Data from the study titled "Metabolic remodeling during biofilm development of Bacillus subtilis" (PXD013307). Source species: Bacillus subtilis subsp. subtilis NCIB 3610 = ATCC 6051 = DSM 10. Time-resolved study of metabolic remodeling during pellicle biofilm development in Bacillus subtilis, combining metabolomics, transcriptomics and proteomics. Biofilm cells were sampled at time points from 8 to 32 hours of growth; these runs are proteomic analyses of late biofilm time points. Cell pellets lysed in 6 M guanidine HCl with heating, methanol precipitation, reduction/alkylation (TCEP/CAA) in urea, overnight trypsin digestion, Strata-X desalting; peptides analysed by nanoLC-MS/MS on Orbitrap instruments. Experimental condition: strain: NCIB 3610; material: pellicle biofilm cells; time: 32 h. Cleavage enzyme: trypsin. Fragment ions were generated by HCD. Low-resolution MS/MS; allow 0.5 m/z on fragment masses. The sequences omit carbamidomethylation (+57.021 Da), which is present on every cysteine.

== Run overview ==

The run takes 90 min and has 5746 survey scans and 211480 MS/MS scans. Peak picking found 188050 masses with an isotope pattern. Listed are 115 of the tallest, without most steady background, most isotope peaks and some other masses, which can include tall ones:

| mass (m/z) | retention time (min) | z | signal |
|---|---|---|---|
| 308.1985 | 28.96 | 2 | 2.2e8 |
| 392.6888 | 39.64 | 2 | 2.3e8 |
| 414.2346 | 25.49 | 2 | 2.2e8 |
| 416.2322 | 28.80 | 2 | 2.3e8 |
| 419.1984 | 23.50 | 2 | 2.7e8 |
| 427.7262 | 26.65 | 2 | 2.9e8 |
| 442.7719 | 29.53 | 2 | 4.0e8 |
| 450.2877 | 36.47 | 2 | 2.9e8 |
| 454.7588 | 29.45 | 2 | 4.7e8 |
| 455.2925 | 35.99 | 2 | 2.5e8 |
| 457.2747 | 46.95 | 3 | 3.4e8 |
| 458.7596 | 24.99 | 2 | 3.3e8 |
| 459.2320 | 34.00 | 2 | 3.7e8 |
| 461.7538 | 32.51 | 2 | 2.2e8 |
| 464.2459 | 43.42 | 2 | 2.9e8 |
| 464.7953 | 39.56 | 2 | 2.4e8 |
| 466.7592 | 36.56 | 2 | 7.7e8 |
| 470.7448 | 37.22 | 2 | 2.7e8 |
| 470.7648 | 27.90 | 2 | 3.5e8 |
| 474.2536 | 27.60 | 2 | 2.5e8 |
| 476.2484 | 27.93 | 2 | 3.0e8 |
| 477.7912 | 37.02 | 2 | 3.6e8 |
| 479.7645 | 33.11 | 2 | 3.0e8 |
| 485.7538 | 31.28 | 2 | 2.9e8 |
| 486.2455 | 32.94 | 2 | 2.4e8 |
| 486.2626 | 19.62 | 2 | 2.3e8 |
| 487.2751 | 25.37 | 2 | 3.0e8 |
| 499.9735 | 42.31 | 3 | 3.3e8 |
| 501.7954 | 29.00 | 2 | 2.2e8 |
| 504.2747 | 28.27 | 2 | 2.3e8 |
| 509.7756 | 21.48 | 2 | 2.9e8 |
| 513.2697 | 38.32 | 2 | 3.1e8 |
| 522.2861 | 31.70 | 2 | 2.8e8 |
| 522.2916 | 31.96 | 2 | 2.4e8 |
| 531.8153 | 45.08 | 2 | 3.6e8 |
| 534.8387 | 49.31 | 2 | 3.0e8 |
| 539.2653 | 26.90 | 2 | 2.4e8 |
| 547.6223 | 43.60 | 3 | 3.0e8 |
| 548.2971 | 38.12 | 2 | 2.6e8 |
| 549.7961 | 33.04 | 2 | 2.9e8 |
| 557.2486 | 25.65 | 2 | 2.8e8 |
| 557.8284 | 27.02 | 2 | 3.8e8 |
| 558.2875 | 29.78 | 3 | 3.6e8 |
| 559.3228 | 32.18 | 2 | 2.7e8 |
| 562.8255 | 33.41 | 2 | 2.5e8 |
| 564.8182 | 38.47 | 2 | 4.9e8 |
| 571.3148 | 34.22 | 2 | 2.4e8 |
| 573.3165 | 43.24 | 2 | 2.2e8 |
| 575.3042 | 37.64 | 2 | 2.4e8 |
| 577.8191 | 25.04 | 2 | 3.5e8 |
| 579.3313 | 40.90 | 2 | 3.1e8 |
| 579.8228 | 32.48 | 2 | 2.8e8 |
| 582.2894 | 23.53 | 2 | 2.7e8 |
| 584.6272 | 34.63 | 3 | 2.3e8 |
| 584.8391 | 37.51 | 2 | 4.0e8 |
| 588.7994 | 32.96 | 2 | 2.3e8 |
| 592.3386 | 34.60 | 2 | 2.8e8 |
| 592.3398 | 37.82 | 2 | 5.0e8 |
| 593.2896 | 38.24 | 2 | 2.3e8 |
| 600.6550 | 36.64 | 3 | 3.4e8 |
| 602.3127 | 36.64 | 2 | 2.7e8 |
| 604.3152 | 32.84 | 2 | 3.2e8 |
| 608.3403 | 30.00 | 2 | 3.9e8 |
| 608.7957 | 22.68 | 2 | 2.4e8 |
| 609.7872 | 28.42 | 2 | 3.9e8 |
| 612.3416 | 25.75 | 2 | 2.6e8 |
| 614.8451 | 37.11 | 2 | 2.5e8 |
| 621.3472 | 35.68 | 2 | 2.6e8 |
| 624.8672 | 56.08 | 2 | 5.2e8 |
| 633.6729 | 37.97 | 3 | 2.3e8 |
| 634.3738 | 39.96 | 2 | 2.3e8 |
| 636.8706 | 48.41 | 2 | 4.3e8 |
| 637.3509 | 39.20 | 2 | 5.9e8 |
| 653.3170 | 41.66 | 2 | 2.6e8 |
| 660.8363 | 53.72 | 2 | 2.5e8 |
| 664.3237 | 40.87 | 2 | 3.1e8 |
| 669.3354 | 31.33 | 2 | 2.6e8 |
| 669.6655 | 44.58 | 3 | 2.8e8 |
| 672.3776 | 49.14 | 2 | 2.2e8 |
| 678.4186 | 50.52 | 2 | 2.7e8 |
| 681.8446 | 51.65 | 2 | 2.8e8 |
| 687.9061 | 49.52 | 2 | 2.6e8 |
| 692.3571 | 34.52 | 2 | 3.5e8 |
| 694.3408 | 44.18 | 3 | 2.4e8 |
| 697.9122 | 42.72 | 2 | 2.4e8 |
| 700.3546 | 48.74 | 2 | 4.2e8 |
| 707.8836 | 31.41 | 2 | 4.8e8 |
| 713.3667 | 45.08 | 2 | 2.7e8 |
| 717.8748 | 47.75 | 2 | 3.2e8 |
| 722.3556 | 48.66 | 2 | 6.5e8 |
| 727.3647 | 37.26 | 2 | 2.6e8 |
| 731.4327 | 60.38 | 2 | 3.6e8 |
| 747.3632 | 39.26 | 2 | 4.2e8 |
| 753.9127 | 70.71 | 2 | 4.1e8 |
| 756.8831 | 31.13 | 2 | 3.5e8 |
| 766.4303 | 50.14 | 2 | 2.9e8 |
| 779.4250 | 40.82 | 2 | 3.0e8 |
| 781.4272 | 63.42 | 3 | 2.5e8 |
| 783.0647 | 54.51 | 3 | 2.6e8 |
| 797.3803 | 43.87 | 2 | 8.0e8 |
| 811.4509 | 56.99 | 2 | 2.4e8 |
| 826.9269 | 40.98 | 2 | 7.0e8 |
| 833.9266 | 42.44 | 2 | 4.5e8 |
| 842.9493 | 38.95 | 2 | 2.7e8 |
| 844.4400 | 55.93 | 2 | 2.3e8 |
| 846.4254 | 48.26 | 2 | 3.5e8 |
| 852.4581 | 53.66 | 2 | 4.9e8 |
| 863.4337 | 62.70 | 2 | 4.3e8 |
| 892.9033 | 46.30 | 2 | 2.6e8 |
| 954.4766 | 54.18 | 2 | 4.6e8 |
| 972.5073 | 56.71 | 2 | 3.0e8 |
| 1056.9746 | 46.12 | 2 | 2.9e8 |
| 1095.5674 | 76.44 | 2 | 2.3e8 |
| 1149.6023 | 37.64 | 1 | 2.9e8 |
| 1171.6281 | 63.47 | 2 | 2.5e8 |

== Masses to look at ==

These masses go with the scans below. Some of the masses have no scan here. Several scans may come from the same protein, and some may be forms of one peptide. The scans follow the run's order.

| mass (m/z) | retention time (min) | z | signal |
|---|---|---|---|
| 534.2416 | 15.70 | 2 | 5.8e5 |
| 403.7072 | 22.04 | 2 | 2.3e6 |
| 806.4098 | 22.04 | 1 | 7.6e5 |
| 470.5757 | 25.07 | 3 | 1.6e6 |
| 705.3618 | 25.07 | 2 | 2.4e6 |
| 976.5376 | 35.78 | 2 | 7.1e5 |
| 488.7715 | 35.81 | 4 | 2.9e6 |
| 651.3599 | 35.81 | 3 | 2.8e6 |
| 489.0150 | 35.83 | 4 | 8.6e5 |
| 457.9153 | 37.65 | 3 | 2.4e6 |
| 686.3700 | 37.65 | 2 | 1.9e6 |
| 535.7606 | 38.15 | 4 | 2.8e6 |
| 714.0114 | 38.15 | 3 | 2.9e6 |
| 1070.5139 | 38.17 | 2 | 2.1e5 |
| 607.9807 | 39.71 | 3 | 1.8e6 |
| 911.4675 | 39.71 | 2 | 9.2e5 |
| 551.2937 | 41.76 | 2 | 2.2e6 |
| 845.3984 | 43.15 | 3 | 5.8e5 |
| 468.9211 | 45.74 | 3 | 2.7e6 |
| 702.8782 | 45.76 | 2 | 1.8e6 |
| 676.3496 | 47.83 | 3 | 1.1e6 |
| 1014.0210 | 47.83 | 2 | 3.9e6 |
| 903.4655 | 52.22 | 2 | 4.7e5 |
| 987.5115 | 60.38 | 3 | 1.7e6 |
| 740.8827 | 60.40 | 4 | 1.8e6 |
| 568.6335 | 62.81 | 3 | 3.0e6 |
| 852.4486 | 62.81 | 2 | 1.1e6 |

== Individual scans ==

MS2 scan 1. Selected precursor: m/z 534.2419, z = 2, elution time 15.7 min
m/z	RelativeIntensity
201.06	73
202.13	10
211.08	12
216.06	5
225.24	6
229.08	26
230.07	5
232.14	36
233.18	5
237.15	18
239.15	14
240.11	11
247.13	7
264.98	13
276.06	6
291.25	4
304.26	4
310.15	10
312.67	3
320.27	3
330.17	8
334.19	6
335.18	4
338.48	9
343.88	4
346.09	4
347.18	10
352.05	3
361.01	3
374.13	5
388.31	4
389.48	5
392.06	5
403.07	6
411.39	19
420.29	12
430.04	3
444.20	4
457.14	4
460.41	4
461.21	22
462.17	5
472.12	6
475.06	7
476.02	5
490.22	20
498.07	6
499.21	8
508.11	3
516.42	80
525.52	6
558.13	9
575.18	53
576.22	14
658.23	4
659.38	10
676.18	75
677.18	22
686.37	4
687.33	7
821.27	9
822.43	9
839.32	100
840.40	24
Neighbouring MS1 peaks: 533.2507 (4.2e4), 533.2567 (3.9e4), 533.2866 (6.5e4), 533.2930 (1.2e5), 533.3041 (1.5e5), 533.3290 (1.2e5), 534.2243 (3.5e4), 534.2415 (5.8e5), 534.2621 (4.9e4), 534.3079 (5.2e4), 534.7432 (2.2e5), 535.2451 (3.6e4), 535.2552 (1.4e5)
Leading candidate: EVYTNNDGR
How sure: near certain, 99%
Source protein: 5-hydroxyisourate hydrolase (pucM, O32142)
Ion assignments: 201.06 (a2), 211.08 (b2-H2O), 229.08 (b2), 232.14 (y2), 347.18 (y3), 374.13 (b3-H2O), 392.06 (b3), 420.29 (y7(2+)), 444.20 (y4-NH3), 461.21 (y4), 462.17 (y4 M+1), 575.18 (y5), 576.22 (y5 M+1), 658.23 (y6-H2O), 676.18 (y6), 677.18 (y6 M+1), 821.27 (y7-H2O), 839.32 (y7), 840.40 (y7 M+1)

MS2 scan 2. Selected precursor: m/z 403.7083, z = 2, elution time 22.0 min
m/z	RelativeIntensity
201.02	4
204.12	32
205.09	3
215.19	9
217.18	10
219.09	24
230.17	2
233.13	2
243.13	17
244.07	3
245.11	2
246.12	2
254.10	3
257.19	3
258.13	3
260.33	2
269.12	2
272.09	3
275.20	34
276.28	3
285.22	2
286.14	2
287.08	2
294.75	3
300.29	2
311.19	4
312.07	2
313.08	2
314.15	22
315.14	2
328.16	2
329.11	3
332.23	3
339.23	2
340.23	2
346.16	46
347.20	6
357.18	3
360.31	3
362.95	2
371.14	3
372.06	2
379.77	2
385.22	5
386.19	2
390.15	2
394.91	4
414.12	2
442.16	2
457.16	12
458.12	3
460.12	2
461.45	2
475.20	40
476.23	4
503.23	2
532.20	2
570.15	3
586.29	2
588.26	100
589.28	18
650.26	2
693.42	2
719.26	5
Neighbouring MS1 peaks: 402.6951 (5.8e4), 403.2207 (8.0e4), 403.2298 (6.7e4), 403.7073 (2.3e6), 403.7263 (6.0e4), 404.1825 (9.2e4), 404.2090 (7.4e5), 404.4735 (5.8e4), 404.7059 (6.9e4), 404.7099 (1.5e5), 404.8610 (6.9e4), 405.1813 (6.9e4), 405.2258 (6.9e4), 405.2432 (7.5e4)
Leading candidate: SMLEAAGK
How sure: near certain, 99%
Source protein: Phosphatase YwpJ (ywpJ, P94592)
Ion assignments: 201.02 (b2-H2O), 204.12 (y2), 219.09 (b2), 257.19 (y3-H2O), 258.13 (y3-NH3), 275.20 (y3), 314.15 (b3-H2O), 328.16 (y4-H2O), 329.11 (y4-NH3), 332.23 (b3), 346.16 (y4), 457.16 (y5-H2O), 475.20 (y5), 476.23 (y5 M+1), 588.26 (y6), 589.28 (y6 M+1), 719.26 (y7)

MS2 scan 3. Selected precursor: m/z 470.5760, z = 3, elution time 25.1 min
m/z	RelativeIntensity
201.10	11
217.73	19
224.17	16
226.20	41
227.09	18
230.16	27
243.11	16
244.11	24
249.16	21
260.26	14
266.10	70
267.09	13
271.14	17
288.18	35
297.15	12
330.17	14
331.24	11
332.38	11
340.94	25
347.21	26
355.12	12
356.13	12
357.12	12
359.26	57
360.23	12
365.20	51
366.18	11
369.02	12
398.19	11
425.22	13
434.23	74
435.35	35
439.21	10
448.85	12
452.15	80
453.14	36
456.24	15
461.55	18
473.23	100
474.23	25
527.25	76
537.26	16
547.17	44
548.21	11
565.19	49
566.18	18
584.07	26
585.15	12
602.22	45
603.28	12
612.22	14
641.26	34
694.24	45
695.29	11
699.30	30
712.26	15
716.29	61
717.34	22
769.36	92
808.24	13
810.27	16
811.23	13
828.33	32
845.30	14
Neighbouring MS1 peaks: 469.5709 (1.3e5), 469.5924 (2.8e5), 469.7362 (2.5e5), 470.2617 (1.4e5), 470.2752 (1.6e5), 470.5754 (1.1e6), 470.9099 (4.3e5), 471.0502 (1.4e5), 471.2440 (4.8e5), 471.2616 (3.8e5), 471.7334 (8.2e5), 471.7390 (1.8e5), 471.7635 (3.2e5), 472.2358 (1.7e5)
Leading candidate: HQVSLENENALR
How sure: near certain, 99%
Source protein: Phosphatase YwpJ (ywpJ, P94592)
Ion assignments: 266.10 (b2), 271.14 (y2-NH3), 288.18 (y2), 359.26 (y3), 360.23 (y3 M+1), 365.20 (b3), 366.18 (b3 M+1), 452.15 (b4), 456.24 (y4-NH3), 473.23 (y4), 474.23 (y4 M+1), 537.26 (a5), 565.19 (b5), 566.18 (b5 M+1), 602.22 (y5), 603.28 (y5 M+1), 694.24 (b6), 695.29 (b6 M+1), 716.29 (y6), 717.34 (y6 M+1), 845.30 (y7)

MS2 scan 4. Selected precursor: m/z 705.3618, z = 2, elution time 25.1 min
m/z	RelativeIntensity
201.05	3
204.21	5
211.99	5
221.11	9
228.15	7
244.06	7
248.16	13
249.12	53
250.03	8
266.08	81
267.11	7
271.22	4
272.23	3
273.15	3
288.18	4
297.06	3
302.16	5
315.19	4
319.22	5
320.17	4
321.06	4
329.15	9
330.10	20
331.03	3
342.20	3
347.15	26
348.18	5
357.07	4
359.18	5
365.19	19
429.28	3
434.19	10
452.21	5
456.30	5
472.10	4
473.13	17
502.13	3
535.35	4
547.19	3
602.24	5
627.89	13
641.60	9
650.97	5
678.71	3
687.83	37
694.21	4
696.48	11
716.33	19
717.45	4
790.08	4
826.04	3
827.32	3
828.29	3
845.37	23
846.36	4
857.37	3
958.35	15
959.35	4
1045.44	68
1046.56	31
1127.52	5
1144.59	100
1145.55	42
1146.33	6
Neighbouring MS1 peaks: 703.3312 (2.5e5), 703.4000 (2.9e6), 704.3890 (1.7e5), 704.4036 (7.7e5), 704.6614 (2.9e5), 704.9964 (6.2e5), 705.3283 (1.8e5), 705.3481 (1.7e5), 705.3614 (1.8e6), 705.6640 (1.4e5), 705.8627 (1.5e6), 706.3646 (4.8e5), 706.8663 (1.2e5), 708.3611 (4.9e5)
The same neutral mass as scan 3, at another charge and at about the same time. Shared peaks include scan 3's b4, b6, y2, y3, y4, y5, y6 and y7.
Leading candidate: HQVSLENENALR
How sure: near certain, 99%
Source protein: Phosphatase YwpJ (ywpJ, P94592)
Ion assignments: 248.16 (b2-H2O), 249.12 (b2-NH3), 266.08 (b2), 271.22 (y2-NH3), 288.18 (y2), 342.20 (y3-NH3), 347.15 (b3-H2O), 359.18 (y3), 365.19 (b3), 434.19 (b4-H2O), 452.21 (b4), 456.30 (y4-NH3), 473.13 (y4), 547.19 (b5-H2O), 602.24 (y5), 627.89 (y11-H2O(2+)), 694.21 (b6), 696.48 (precursor-H2O(2+)), 716.33 (y6), 717.45 (y6 M+1), 827.32 (y7-H2O), 828.29 (y7-NH3), 845.37 (y7), 846.36 (y7 M+1), 958.35 (y8), 959.35 (y8 M+1), 1045.44 (y9), 1046.56 (y9 M+1), 1127.52 (y10-NH3), 1144.59 (y10), 1145.55 (y10 M+1)

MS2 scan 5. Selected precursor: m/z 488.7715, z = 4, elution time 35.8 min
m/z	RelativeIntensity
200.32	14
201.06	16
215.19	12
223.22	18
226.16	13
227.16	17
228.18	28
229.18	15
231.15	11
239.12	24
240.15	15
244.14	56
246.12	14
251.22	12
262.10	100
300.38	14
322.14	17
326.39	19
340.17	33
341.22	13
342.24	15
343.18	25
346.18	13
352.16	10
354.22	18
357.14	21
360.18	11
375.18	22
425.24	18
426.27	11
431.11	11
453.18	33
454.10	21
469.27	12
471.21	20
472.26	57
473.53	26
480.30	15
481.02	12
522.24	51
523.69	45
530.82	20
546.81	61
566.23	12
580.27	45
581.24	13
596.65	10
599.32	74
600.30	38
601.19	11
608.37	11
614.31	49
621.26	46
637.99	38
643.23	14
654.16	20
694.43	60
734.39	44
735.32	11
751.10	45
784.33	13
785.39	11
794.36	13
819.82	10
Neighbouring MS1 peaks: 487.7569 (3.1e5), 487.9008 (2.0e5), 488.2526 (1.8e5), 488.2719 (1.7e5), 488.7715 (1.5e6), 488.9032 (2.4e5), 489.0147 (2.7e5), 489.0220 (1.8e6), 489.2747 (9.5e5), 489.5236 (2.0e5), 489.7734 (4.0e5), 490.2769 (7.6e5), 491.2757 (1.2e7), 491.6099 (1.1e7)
Leading candidate: LTTHILDLTCGKPAANVK
How sure: near certain, 99%
Source protein: 5-hydroxyisourate hydrolase (pucM, O32142)
Ion assignments: 215.19 (b2), 227.16 (b4(2+)), 228.18 (y2-H2O), 246.12 (y2), 340.17 (b6(2+)), 342.24 (y3-H2O), 360.18 (y3), 431.11 (y4), 453.18 (b4), 523.69 (y10(2+)), 566.23 (b5), 580.27 (y11(2+) or y16(3+)), 599.32 (y6), 600.30 (y6 M+1), 784.33 (y8), 794.36 (b7)

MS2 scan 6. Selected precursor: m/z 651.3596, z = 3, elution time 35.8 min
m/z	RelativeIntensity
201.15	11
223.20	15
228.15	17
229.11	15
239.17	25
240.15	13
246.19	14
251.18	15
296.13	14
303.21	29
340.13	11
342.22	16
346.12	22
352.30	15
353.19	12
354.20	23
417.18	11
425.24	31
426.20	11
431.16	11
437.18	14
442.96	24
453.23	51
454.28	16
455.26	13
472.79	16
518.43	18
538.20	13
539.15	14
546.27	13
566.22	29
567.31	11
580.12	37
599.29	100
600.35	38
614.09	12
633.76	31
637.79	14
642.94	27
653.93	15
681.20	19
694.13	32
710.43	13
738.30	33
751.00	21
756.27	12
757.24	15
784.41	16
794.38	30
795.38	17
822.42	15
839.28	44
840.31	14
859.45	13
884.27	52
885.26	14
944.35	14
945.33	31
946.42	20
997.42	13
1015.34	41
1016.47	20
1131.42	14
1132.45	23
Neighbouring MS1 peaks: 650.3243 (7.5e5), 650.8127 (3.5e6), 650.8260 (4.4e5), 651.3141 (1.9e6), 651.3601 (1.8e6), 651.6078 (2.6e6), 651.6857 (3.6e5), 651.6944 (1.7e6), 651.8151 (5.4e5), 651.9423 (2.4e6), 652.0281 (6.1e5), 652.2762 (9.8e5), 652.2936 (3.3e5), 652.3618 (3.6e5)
Same neutral mass as scan 5, in a different charge state and at about the same time. The peaks in common include scan 5's b4, b5, b6(2+), b7, y2, y4, y6 and y8.
Leading candidate: LTTHILDLTCGKPAANVK
How sure: near certain, 99%
Source protein: 5-hydroxyisourate hydrolase (pucM, O32142)
Ion assignments: 228.15 (y2-H2O), 246.19 (y2), 340.13 (b6(2+)), 342.22 (y3-H2O), 425.24 (y12(3+) or a4), 431.16 (y4), 453.23 (b4), 454.28 (b4 M+1), 472.79 (y9(2+)), 566.22 (b5), 567.31 (b5 M+1), 580.12 (y11(2+) or y16(3+)), 599.29 (y6), 600.35 (y6 M+1), 637.79 (y12(2+)), 694.13 (y13(2+)), 710.43 (y7-NH3), 784.41 (y8), 794.38 (b7), 795.38 (b7 M+1), 944.35 (y9)

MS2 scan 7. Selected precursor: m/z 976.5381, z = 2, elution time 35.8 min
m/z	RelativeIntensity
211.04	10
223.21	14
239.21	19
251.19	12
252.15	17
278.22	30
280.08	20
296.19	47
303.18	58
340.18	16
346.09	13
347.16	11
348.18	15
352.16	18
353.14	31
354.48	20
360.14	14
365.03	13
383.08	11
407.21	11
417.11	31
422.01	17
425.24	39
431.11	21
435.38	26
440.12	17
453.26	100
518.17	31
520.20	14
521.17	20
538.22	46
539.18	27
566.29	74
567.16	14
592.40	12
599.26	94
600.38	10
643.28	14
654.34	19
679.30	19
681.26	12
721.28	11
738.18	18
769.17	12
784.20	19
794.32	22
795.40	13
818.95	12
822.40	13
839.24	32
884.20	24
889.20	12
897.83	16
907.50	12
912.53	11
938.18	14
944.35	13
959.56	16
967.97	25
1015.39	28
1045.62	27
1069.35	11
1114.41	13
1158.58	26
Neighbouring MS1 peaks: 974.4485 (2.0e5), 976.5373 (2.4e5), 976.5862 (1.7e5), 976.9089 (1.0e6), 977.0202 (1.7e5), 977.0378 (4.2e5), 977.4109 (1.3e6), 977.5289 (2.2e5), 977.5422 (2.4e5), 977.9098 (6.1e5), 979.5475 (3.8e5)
The same neutral mass as scan 6, at another charge and at about the same time. Shared peaks include scan 6's b4, b5, b7, y4, y6 and y9.
Leading candidate: LTTHILDLTCGKPAANVK
How sure: near certain, 99%
Source protein: 5-hydroxyisourate hydrolase (pucM, O32142)
Ion assignments: 360.14 (y3), 425.24 (a4), 431.11 (y4), 453.26 (b4), 538.22 (a5), 566.29 (b5), 567.16 (b5 M+1), 599.26 (y6), 600.38 (y6 M+1), 679.30 (b6), 794.32 (b7), 795.40 (b7 M+1), 818.95 (y15(2+)), 907.50 (b8), 944.35 (y9), 1045.62 (y10), 1158.58 (y11)

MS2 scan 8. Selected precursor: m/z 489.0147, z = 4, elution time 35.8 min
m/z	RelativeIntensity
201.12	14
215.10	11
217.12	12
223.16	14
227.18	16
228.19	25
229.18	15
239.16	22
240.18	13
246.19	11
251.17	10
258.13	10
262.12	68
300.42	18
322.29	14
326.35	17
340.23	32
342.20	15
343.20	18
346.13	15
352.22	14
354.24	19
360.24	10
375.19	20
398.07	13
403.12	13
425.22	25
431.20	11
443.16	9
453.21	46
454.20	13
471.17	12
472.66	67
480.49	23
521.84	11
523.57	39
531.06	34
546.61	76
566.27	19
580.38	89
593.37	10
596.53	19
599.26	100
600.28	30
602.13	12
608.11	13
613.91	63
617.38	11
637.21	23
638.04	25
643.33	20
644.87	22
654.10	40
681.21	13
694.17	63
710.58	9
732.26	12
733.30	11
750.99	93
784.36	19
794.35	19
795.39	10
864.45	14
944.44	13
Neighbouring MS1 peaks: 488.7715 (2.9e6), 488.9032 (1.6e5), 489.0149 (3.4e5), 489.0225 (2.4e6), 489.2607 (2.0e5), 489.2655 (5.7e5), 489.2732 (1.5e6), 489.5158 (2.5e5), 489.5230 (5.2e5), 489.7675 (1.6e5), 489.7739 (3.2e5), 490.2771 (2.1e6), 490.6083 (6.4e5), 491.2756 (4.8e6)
Leading candidate: unidentified

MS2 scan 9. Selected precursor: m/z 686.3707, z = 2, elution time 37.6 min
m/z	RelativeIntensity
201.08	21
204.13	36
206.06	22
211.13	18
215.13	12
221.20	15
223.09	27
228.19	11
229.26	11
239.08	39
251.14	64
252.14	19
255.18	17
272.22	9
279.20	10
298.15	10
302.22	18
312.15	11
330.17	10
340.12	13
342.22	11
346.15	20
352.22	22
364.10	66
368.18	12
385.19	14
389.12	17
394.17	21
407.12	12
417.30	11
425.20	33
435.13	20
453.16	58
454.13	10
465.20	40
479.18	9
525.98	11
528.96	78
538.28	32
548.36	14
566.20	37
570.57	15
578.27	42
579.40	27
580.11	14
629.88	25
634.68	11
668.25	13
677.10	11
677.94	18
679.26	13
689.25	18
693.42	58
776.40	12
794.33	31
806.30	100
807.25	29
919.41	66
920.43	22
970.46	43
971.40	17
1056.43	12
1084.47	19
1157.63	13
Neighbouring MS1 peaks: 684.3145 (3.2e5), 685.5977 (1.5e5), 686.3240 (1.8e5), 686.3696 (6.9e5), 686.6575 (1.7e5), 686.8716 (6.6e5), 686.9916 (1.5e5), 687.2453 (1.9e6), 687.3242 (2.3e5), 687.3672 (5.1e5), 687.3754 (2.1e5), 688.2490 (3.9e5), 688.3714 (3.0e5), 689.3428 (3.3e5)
Relative to scan 5, the neutral mass is about 580.33 Da lighter. Recurring here: that scan's b2, b4, b5 and b7. Shifted by that mass: that scan's y8 to 204.13 (y2 here).
Leading candidate: LTTHILDLTCGK
How sure: near certain, 99%
Source protein: 5-hydroxyisourate hydrolase (pucM, O32142)
Ion assignments: 204.13 (y2), 215.13 (b2), 298.15 (b3-H2O), 346.15 (y3-H2O), 364.10 (y3), 425.20 (a4), 435.13 (b4-H2O), 453.16 (b4), 454.13 (b4 M+1), 465.20 (y4), 528.96 (y9(2+)), 538.28 (a5), 566.20 (b5), 578.27 (y5), 629.88 (y11(2+)), 679.26 (b6), 693.42 (y6), 776.40 (b7-H2O), 794.33 (b7), 806.30 (y7), 807.25 (y7 M+1), 919.41 (y8), 920.43 (y8 M+1), 1056.43 (y9), 1157.63 (y10)

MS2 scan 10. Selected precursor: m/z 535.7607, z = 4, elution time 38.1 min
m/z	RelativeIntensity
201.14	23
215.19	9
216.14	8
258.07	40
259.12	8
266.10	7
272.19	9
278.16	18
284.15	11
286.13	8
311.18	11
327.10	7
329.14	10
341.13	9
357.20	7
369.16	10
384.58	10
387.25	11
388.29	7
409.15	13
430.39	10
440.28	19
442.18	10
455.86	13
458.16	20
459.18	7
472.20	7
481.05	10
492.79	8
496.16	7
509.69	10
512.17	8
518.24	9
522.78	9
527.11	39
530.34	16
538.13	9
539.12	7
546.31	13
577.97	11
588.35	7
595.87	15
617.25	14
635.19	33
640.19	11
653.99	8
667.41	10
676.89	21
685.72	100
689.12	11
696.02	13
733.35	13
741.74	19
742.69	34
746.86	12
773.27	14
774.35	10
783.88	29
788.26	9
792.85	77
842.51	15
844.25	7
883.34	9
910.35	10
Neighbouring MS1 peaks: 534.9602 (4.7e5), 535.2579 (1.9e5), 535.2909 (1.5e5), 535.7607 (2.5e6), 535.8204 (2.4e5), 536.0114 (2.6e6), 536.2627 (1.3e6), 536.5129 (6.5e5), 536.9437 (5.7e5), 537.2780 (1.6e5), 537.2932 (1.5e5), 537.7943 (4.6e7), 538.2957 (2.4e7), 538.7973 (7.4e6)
Leading candidate: SIADAVTLTNDEHGVAHMMK
How sure: near certain, 99%
Source protein: Phosphatase YwpJ (ywpJ, P94592)
Ion assignments: 201.14 (b2), 272.19 (b3), 278.16 (y2), 369.16 (b4-H2O), 387.25 (b4 or y7(2+)), 409.15 (y3), 455.86 (y8(2+)), 458.16 (b5), 459.18 (b5 M+1), 546.31 (y4), 577.97 (y10(2+) or b17(3+)), 617.25 (y5), 635.19 (y11(2+)), 685.72 (y12(2+)), 741.74 (y13(2+)), 773.27 (y7), 792.85 (y14(2+)), 910.35 (y8)

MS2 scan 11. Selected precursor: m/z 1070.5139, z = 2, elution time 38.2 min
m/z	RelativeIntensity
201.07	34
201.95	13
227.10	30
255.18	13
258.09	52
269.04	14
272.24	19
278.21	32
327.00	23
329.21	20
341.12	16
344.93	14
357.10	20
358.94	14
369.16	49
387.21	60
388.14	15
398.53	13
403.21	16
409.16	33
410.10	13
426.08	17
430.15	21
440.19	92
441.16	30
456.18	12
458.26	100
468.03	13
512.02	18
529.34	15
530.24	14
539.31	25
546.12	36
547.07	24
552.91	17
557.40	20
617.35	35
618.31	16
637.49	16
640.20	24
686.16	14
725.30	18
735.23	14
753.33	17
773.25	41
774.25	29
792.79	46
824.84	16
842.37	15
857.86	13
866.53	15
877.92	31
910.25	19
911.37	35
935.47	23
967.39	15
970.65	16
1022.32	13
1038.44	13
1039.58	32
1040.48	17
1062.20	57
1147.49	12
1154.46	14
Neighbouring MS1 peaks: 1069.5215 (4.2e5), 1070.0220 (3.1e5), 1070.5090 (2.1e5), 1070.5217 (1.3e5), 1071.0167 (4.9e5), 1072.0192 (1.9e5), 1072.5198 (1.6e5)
The same neutral mass as scan 10, in a different charge state and at about the same time. Shared peaks include scan 10's b5, y2, y3, y4, y5, y7, y8 and y14(2+).
Leading candidate: SIADAVTLTNDEHGVAHMMK
How sure: near certain, 99%
Source protein: Phosphatase YwpJ (ywpJ, P94592)
Ion assignments: 201.07 (b2), 272.24 (b3), 278.21 (y2), 369.16 (b4-H2O), 387.21 (b4), 388.14 (b4 M+1), 409.16 (y3), 410.10 (y3 M+1), 430.15 (a5), 440.19 (b5-H2O), 441.16 (b5-H2O M+1), 458.26 (b5), 529.34 (a6 or y4-NH3), 539.31 (b6-H2O), 546.12 (y4), 557.40 (b6), 617.35 (y5), 618.31 (y5 M+1), 640.20 (b7-H2O), 773.25 (y7), 792.79 (y14(2+)), 910.25 (y8), 970.65 (y18(2+)), 1039.58 (y9), 1040.48 (y9 M+1), 1154.46 (y10)

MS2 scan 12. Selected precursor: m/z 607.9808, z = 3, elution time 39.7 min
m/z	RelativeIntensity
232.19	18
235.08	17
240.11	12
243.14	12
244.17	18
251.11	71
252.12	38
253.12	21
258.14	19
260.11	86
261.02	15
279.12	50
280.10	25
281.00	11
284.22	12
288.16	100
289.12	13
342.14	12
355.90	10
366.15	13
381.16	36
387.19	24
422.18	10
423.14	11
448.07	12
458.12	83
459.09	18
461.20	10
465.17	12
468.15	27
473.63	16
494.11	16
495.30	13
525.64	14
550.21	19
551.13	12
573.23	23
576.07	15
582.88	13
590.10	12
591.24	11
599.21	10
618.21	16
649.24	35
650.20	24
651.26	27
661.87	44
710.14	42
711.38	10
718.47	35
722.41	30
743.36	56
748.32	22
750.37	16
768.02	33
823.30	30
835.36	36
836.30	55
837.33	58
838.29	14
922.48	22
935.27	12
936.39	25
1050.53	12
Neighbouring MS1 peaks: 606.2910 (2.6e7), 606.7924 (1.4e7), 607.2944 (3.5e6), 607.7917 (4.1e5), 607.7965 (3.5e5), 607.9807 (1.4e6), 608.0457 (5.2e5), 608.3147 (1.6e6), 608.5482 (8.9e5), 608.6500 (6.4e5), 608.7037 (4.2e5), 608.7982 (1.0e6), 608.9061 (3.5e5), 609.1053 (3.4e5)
Leading candidate: TWVISANGAVIHDPEGR
How sure: near certain, 99%
Source protein: Phosphatase YwpJ (ywpJ, P94592)
Ion assignments: 232.19 (y2), 260.11 (a2), 288.16 (b2), 387.19 (b3), 458.12 (y4), 459.09 (y4 M+1), 525.64 (y10(2+)), 573.23 (y5), 582.88 (y11(2+)), 618.21 (y12(2+)), 661.87 (y13(2+)), 710.14 (y6), 718.47 (y14(2+)), 722.41 (b14-H2O(2+)), 768.02 (y15(2+)), 823.30 (y7), 922.48 (y8), 1050.53 (y10)

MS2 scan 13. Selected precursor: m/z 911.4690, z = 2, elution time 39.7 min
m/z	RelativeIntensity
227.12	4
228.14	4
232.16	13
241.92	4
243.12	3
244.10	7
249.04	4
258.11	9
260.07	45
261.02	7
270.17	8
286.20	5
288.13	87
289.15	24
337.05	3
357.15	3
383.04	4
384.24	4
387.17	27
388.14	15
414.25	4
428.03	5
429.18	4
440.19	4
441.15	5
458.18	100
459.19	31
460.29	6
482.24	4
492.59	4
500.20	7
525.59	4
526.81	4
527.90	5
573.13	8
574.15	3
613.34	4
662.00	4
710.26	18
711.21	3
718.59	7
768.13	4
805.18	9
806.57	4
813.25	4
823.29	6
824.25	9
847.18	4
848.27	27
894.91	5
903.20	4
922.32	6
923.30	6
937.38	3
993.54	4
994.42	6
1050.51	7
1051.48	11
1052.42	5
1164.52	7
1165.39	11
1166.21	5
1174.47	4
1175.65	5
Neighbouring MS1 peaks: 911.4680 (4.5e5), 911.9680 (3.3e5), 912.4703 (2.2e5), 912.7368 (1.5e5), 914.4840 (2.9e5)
Same neutral mass as scan 12, in a different charge state and at about the same time. Recurring here: scan 12's b2, b3, y2, y4, y5, y6, y7 and y10.
Leading candidate: TWVISANGAVIHDPEGR
How sure: near certain, 99%
Source protein: Phosphatase YwpJ (ywpJ, P94592)
Ion assignments: 232.16 (y2), 260.07 (a2), 270.17 (b2-H2O), 288.13 (b2), 387.17 (b3), 440.19 (y4-H2O), 441.15 (y4-NH3), 458.18 (y4), 459.19 (y4 M+1), 482.24 (b4-H2O), 500.20 (b4), 573.13 (y5), 574.15 (y5 M+1), 710.26 (y6), 711.21 (y6 M+1), 823.29 (y7), 993.54 (y9), 1050.51 (y10), 1164.52 (y11)

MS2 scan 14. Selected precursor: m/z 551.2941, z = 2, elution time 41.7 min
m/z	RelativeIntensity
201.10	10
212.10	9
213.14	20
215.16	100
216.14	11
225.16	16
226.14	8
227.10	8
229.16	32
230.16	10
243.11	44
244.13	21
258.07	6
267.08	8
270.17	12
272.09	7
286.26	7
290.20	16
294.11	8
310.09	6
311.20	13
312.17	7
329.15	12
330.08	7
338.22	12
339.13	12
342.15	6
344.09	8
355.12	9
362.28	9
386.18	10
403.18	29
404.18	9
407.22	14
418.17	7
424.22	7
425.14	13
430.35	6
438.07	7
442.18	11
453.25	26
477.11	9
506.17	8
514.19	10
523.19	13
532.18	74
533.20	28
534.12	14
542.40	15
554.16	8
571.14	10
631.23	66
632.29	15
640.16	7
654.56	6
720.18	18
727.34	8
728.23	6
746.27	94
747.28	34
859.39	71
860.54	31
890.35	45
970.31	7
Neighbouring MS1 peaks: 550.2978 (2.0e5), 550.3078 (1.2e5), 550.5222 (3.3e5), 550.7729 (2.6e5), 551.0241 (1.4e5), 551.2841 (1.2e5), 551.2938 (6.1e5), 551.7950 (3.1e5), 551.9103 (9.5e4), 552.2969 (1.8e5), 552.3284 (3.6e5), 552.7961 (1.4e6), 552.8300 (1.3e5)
Leading candidate: ELLDVELDR
How sure: near certain, 99%
Source protein: Phosphatase YwpJ (ywpJ, P94592)
Ion assignments: 215.16 (a2), 225.16 (b2-H2O), 243.11 (b2), 272.09 (y2-H2O), 290.20 (y2), 338.22 (b3-H2O), 386.18 (y3-NH3), 403.18 (y3), 404.18 (y3 M+1), 430.35 (y7(2+)), 453.25 (b4-H2O), 514.19 (y4-H2O), 532.18 (y4), 533.20 (y4 M+1), 542.40 (precursor-H2O(2+)), 631.23 (y5), 632.29 (y5 M+1), 746.27 (y6), 747.28 (y6 M+1), 859.39 (y7), 860.54 (y7 M+1)

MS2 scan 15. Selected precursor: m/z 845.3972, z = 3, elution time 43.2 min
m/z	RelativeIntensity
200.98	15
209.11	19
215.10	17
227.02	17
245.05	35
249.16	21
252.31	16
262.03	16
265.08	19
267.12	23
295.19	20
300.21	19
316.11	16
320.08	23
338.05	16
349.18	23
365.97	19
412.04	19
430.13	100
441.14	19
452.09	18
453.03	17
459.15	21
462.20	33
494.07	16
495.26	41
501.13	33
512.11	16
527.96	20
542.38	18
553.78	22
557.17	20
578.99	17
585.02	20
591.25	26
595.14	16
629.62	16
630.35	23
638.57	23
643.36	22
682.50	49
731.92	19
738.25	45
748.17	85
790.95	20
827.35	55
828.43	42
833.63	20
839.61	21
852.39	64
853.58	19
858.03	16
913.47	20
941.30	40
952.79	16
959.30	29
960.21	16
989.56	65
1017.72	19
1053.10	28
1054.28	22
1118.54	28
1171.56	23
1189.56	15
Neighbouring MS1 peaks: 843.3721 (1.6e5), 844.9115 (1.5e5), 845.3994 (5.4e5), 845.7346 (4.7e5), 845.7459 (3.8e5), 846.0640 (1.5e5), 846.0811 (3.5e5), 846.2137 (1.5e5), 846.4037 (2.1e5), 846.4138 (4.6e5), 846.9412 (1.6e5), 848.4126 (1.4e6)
Leading candidate: YEHAEDLTLVSSAEHNFELSSR
How sure: near certain, 99%
Source protein: Phosphatase YwpJ (ywpJ, P94592)
Ion assignments: 245.05 (y2-NH3), 262.03 (y2), 265.08 (a2), 349.18 (y3), 430.13 (b3), 462.20 (y4), 495.26 (y8(2+)), 501.13 (b4), 591.25 (y5), 682.50 (y12(2+)), 731.92 (y13(2+)), 738.25 (y6), 748.17 (y20(3+)), 852.39 (y7), 853.58 (y7 M+1), 941.30 (b8-H2O), 959.30 (b8), 960.21 (b8 M+1), 989.56 (y8), 1017.72 (y18(2+)), 1053.10 (y19(2+)), 1118.54 (y9), 1171.56 (b10 or y10-H2O), 1189.56 (y10)

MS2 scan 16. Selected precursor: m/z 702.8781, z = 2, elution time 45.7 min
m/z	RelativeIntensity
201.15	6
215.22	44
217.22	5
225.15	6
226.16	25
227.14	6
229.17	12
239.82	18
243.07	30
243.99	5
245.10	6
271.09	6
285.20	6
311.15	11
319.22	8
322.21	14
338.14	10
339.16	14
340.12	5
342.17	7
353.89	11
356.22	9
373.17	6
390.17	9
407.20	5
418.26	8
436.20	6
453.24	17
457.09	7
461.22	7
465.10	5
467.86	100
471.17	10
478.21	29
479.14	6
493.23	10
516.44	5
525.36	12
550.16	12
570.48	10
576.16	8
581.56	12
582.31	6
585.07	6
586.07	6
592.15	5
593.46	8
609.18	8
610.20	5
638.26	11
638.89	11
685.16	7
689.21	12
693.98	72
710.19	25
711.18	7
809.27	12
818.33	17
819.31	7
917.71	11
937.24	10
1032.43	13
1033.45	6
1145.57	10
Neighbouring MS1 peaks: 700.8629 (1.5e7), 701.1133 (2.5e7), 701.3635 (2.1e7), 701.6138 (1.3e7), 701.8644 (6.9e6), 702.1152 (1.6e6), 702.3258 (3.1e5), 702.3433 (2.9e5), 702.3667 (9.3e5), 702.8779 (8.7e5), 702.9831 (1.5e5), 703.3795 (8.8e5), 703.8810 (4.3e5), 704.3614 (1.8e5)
Leading candidate: ELLDVELDRFR
How sure: near certain, 99%
Source protein: Phosphatase YwpJ (ywpJ, P94592)
Ion assignments: 215.22 (a2), 225.15 (b2-H2O), 243.07 (b2), 322.21 (y2), 338.14 (b3-H2O), 353.89 (y5(2+)), 356.22 (b3), 418.26 (y6(2+)), 453.24 (b4-H2O), 461.22 (y3-NH3), 467.86 (y7(2+)), 471.17 (b4), 478.21 (y3), 479.14 (y3 M+1), 525.36 (y8(2+)), 570.48 (b5), 576.16 (y4-NH3), 593.46 (y4), 638.26 (y10(2+)), 693.98 (precursor-H2O(2+)), 818.33 (y6-NH3), 819.31 (y6-NH3 M+1), 1032.43 (y8-NH3), 1033.45 (y8-NH3 M+1), 1145.57 (y9-NH3)

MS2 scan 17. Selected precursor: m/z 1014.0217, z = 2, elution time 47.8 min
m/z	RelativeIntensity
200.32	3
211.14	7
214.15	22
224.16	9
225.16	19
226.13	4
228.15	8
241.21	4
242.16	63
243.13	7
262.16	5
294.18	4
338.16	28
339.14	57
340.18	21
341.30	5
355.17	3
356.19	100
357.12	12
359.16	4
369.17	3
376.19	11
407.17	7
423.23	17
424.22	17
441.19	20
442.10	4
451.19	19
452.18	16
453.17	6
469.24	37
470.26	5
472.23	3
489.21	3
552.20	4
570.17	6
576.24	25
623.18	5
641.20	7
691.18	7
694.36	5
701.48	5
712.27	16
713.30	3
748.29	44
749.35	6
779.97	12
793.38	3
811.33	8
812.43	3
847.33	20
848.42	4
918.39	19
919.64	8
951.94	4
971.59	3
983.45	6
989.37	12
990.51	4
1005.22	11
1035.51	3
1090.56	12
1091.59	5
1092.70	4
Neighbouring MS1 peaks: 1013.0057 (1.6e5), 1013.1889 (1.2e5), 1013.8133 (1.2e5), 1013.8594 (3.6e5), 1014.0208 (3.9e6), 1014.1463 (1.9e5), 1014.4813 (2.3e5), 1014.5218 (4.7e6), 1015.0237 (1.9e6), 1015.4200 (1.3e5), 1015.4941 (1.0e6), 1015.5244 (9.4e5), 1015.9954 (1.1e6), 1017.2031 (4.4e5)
Leading candidate: QLNIPLEETAAVGDSLNDK
How sure: near certain, 99%
Source protein: Phosphatase YwpJ (ywpJ, P94592)
Ion assignments: 214.15 (a2), 224.16 (b2-H2O), 225.16 (b2-NH3), 242.16 (b2), 262.16 (y2), 338.16 (b3-H2O), 339.14 (b3-NH3), 356.19 (b3), 357.12 (b3 M+1), 359.16 (y3-NH3), 376.19 (y3), 441.19 (a4), 451.19 (b4-H2O), 469.24 (b4), 470.26 (b4 M+1), 472.23 (y4-NH3), 489.21 (y4), 576.24 (y5), 691.18 (y6), 748.29 (y7), 749.35 (y7 M+1), 779.97 (y15(2+)), 847.33 (y8), 848.42 (y8 M+1), 918.39 (y9), 989.37 (y10), 990.51 (y10 M+1), 1005.22 (precursor-H2O(2+)), 1090.56 (y11)

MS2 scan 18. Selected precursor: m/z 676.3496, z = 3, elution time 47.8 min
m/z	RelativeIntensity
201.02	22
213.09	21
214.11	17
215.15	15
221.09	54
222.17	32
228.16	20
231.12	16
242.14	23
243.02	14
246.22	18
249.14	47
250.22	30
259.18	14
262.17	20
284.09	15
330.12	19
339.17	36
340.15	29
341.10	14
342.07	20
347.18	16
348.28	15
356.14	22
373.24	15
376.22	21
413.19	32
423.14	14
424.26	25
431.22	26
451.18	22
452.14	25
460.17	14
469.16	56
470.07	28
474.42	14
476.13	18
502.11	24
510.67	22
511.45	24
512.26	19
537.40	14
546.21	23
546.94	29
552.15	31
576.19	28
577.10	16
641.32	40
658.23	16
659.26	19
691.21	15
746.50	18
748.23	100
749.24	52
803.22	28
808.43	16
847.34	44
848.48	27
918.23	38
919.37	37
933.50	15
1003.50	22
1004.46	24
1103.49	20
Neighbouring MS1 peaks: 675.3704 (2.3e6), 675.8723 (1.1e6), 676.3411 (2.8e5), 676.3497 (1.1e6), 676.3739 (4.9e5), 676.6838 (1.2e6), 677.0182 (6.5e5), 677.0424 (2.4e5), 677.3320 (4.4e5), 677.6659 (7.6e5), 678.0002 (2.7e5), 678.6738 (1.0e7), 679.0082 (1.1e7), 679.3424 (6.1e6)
Same neutral mass as scan 17, in a different charge state and at about the same time. Shared peaks include that scan's b4, y2, y3, y5, y6, y7, y8 and y9.
Leading candidate: QLNIPLEETAAVGDSLNDK
How sure: near certain, 99%
Source protein: Phosphatase YwpJ (ywpJ, P94592)
Ion assignments: 242.14 (b2), 262.17 (y2), 356.14 (b3), 376.22 (y3), 424.26 (y8(2+)), 452.14 (b4-NH3), 469.16 (b4), 510.67 (b9-H2O(2+)), 546.21 (y11(2+) or b10-H2O(2+)), 576.19 (y5), 691.21 (y6), 748.23 (y7), 749.24 (y7 M+1), 808.43 (b7), 847.34 (y8), 848.48 (y8 M+1), 918.23 (y9)

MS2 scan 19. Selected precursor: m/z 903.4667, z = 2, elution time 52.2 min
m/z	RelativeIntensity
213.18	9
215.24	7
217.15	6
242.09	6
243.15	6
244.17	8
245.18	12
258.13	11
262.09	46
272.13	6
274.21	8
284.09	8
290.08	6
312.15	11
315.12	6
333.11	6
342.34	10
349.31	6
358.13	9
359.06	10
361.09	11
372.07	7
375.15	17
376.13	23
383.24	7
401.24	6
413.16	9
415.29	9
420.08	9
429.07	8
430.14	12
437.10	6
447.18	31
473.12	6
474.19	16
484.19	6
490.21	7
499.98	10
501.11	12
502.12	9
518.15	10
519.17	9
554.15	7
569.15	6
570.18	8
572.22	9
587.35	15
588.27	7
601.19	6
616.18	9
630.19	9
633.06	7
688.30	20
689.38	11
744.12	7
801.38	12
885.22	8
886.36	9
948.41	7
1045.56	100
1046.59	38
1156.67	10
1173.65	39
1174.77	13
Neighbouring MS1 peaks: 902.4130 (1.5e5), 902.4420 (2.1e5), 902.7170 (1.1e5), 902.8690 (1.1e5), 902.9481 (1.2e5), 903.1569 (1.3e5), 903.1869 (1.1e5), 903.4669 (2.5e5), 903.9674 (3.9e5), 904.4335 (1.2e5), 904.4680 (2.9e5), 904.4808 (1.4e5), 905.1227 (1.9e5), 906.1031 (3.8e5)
Leading candidate: NM[+15.9949]NAADQPFLTIVTVR
How sure: near certain, 99%
Source protein: 5-hydroxyisourate hydrolase (pucM, O32142)
Ion assignments: 244.17 (b2-H2O), 262.09 (b2), 274.21 (y2), 358.13 (y3-NH3 or b3-H2O), 359.06 (b3-NH3), 375.15 (y3), 376.13 (b3), 429.07 (b4-H2O), 430.14 (b4-NH3), 447.18 (b4), 474.19 (y4), 490.21 (a5), 501.11 (b5-NH3), 518.15 (b5), 587.35 (y5), 588.27 (y5 M+1), 616.18 (b6-NH3), 633.06 (b6), 688.30 (y6), 689.38 (y6 M+1), 744.12 (b7-NH3), 801.38 (y7), 948.41 (y8), 1045.56 (y9), 1046.59 (y9 M+1), 1156.67 (y10-NH3), 1173.65 (y10), 1174.77 (y10 M+1)

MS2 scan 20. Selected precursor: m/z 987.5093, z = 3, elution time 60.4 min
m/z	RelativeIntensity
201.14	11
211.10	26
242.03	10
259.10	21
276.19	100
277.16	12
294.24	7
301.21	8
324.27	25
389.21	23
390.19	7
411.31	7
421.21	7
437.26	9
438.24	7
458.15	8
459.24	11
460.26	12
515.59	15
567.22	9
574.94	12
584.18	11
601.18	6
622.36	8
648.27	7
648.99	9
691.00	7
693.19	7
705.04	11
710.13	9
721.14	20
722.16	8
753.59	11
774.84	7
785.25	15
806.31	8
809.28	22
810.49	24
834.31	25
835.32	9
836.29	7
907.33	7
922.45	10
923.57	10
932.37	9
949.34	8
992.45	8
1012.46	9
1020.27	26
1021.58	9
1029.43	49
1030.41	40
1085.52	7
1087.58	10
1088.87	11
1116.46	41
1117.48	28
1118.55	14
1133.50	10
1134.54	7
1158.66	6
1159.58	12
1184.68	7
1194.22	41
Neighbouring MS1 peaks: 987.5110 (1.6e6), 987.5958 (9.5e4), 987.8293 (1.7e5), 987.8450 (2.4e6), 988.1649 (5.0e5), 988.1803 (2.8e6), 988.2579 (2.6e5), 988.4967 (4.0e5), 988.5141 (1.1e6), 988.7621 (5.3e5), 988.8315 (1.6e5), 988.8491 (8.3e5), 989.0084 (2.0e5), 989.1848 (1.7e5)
Leading candidate: FQLADPDAHYHIPLLLSPFGYQVYR
How sure: near certain, 99%
Source protein: 5-hydroxyisourate hydrolase (pucM, O32142)
Ion assignments: 259.10 (b2-NH3), 276.19 (b2), 389.21 (b3), 390.19 (b3 M+1), 437.26 (y3), 460.26 (b4), 648.27 (b11(2+)), 705.04 (b12(2+)), 753.59 (b13(2+)), 785.25 (y6), 932.37 (y7), 1012.46 (y8-NH3), 1029.43 (y8), 1030.41 (y8 M+1), 1087.58 (y18(2+)), 1088.87 (b19(2+)), 1116.46 (y9), 1117.48 (y9 M+1), 1158.66 (b10), 1184.68 (y20-H2O(2+))

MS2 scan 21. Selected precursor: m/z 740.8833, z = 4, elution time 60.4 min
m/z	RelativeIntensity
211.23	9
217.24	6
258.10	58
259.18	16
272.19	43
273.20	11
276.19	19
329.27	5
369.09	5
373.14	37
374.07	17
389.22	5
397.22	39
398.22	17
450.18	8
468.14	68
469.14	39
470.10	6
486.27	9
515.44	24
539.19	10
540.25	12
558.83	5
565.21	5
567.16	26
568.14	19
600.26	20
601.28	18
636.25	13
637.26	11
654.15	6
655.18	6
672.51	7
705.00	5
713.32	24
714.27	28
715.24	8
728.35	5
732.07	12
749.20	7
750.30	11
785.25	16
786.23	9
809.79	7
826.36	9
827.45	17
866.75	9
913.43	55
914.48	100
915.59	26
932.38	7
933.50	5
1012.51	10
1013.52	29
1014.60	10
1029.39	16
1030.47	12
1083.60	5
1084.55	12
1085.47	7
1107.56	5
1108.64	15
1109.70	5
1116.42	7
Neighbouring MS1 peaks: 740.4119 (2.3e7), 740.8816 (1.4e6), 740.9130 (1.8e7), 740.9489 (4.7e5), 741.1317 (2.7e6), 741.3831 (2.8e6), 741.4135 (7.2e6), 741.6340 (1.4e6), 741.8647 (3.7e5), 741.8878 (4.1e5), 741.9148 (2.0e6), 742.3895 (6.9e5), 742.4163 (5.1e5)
Same neutral mass as scan 20, at another charge and at about the same time. The peaks in common include scan 20's b2, b3, b12(2+), y6, y7, y8 and y9.
Leading candidate: FQLADPDAHYHIPLLLSPFGYQVYR
How sure: near certain, 99%
Source protein: 5-hydroxyisourate hydrolase (pucM, O32142)
Ion assignments: 258.10 (b2-H2O), 276.19 (b2), 389.22 (b3), 515.44 (y8(2+)), 558.83 (y9(2+)), 565.21 (y4), 654.15 (b6-H2O), 705.00 (b12(2+)), 785.25 (y6), 786.23 (y6 M+1), 809.79 (b14(2+)), 866.75 (b15(2+)), 932.38 (y7), 933.50 (y7 M+1), 1029.39 (y8), 1030.47 (y8 M+1), 1116.42 (y9)

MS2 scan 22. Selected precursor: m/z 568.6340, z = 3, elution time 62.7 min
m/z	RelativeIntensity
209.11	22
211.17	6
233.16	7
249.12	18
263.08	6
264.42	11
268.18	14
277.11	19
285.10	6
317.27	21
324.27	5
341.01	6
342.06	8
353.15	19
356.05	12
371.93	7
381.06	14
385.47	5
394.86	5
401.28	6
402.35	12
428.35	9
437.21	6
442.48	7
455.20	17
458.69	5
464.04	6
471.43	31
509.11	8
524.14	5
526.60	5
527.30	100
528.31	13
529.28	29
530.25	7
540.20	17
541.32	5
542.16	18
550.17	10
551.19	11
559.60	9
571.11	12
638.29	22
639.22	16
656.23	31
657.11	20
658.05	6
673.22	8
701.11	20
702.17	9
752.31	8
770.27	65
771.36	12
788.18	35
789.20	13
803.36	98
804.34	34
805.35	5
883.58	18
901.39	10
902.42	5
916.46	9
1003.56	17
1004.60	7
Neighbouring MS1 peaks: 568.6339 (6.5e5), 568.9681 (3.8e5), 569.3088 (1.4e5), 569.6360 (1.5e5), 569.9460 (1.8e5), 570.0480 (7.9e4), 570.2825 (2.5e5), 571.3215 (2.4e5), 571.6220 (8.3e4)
Leading candidate: AHFDVMSIFEPLGIK
How sure: near certain, 99%
Source protein: Phosphatase YwpJ (ywpJ, P94592)
Ion assignments: 209.11 (b2), 264.42 (y5(2+)), 317.27 (y3), 356.05 (b3), 394.86 (b7(2+)), 402.35 (y7(2+)), 458.69 (y8(2+)), 471.43 (b4), 527.30 (y5), 528.31 (y5 M+1), 638.29 (y6-H2O or b11(2+)), 656.23 (y6), 673.22 (a6), 701.11 (b6), 702.17 (b6 M+1), 770.27 (b14-H2O(2+) or b7-H2O), 788.18 (b7), 789.20 (b7 M+1), 803.36 (y7), 804.34 (y7 M+1), 901.39 (b8), 902.42 (b8 M+1), 916.46 (y8), 1003.56 (y9), 1004.60 (y9 M+1)

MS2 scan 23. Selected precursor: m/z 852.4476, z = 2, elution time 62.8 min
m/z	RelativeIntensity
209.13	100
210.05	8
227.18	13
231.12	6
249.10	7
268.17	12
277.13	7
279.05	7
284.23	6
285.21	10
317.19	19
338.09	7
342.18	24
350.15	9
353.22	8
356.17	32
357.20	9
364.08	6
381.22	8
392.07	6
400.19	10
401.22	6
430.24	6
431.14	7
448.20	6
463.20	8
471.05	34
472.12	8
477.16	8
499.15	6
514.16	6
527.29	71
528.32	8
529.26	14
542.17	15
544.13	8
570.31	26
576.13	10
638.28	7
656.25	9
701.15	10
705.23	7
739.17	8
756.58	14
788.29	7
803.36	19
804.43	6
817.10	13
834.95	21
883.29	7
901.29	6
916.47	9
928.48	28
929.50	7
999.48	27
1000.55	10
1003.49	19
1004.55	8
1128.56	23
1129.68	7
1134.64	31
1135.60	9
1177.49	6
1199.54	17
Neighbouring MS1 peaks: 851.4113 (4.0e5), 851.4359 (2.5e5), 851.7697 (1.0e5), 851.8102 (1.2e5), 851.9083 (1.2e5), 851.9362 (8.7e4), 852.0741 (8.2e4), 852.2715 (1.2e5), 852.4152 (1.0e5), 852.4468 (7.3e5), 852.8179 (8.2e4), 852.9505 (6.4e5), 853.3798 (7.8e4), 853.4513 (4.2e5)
The same neutral mass as scan 22, at another charge and at about the same time. The peaks in common include scan 22's b7, b8, y3, y5, y6, y7, y8 and y9.
Leading candidate: AHFDVMSIFEPLGIK
How sure: near certain, 99%
Source protein: Phosphatase YwpJ (ywpJ, P94592)
Ion assignments: 209.13 (b2), 317.19 (y3), 338.09 (b3-H2O), 356.17 (b3), 357.20 (b3 M+1), 430.24 (y4), 471.05 (b4), 472.12 (b4 M+1), 527.29 (y5), 528.32 (y5 M+1), 542.17 (a5), 570.31 (b5), 638.28 (y6-H2O), 656.25 (y6), 701.15 (b6), 788.29 (b7), 803.36 (y7), 804.43 (y7 M+1), 817.10 (y14(2+)), 883.29 (b8-H2O), 901.29 (b8), 916.47 (y8), 1003.49 (y9), 1004.55 (y9 M+1), 1134.64 (y10), 1135.60 (y10 M+1), 1177.49 (b10)

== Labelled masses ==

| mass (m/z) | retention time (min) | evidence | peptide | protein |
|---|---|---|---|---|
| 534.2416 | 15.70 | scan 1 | EVYTNNDGR | pucM |
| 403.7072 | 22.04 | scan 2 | SMLEAAGK | ywpJ |
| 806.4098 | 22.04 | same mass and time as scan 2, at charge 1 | SMLEAAGK | ywpJ |
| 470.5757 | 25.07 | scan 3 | HQVSLENENALR | ywpJ |
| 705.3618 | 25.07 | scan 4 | HQVSLENENALR | ywpJ |
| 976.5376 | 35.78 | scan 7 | LTTHILDLTCGKPAANVK | pucM |
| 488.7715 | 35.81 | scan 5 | LTTHILDLTCGKPAANVK | pucM |
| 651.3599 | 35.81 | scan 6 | LTTHILDLTCGKPAANVK | pucM |
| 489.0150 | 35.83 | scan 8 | no label | - |
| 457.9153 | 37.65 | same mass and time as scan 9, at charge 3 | LTTHILDLTCGK | pucM |
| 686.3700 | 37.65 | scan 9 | LTTHILDLTCGK | pucM |
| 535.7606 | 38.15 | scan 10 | SIADAVTLTNDEHGVAHMMK | ywpJ |
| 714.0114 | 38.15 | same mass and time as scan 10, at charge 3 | SIADAVTLTNDEHGVAHMMK | ywpJ |
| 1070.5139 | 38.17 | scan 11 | SIADAVTLTNDEHGVAHMMK | ywpJ |
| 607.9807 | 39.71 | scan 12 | TWVISANGAVIHDPEGR | ywpJ |
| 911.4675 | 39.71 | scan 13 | TWVISANGAVIHDPEGR | ywpJ |
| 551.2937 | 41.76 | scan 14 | ELLDVELDR | ywpJ |
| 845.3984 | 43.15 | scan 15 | YEHAEDLTLVSSAEHNFELSSR | ywpJ |
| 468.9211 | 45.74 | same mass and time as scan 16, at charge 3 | ELLDVELDRFR | ywpJ |
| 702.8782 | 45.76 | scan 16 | ELLDVELDRFR | ywpJ |
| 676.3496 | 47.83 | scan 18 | QLNIPLEETAAVGDSLNDK | ywpJ |
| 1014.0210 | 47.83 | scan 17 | QLNIPLEETAAVGDSLNDK | ywpJ |
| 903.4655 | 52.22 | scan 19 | NM[+15.9949]NAADQPFLTIVTVR | pucM |
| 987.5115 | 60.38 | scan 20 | FQLADPDAHYHIPLLLSPFGYQVYR | pucM |
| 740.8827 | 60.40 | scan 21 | FQLADPDAHYHIPLLLSPFGYQVYR | pucM |
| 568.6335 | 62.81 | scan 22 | AHFDVMSIFEPLGIK | ywpJ |
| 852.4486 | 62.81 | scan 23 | AHFDVMSIFEPLGIK | ywpJ |

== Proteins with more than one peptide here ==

- Scans 1, 5, 6, 7, 9, 19, 20 and 21: 5 peptides of 5-hydroxyisourate hydrolase (pucM, O32142). These scans cover residues 4-21, 34-42 and 72-112 of its 114 residues.
- Scans 2, 3, 4, 10, 11, 12, 13, 14, 15, 16, 17, 18, 22 and 23: 9 peptides of Phosphatase YwpJ (ywpJ, P94592). These scans cover residues 17-28, 44-75, 117-127, 189-210, 224-250 and 263-282 of its 285 residues.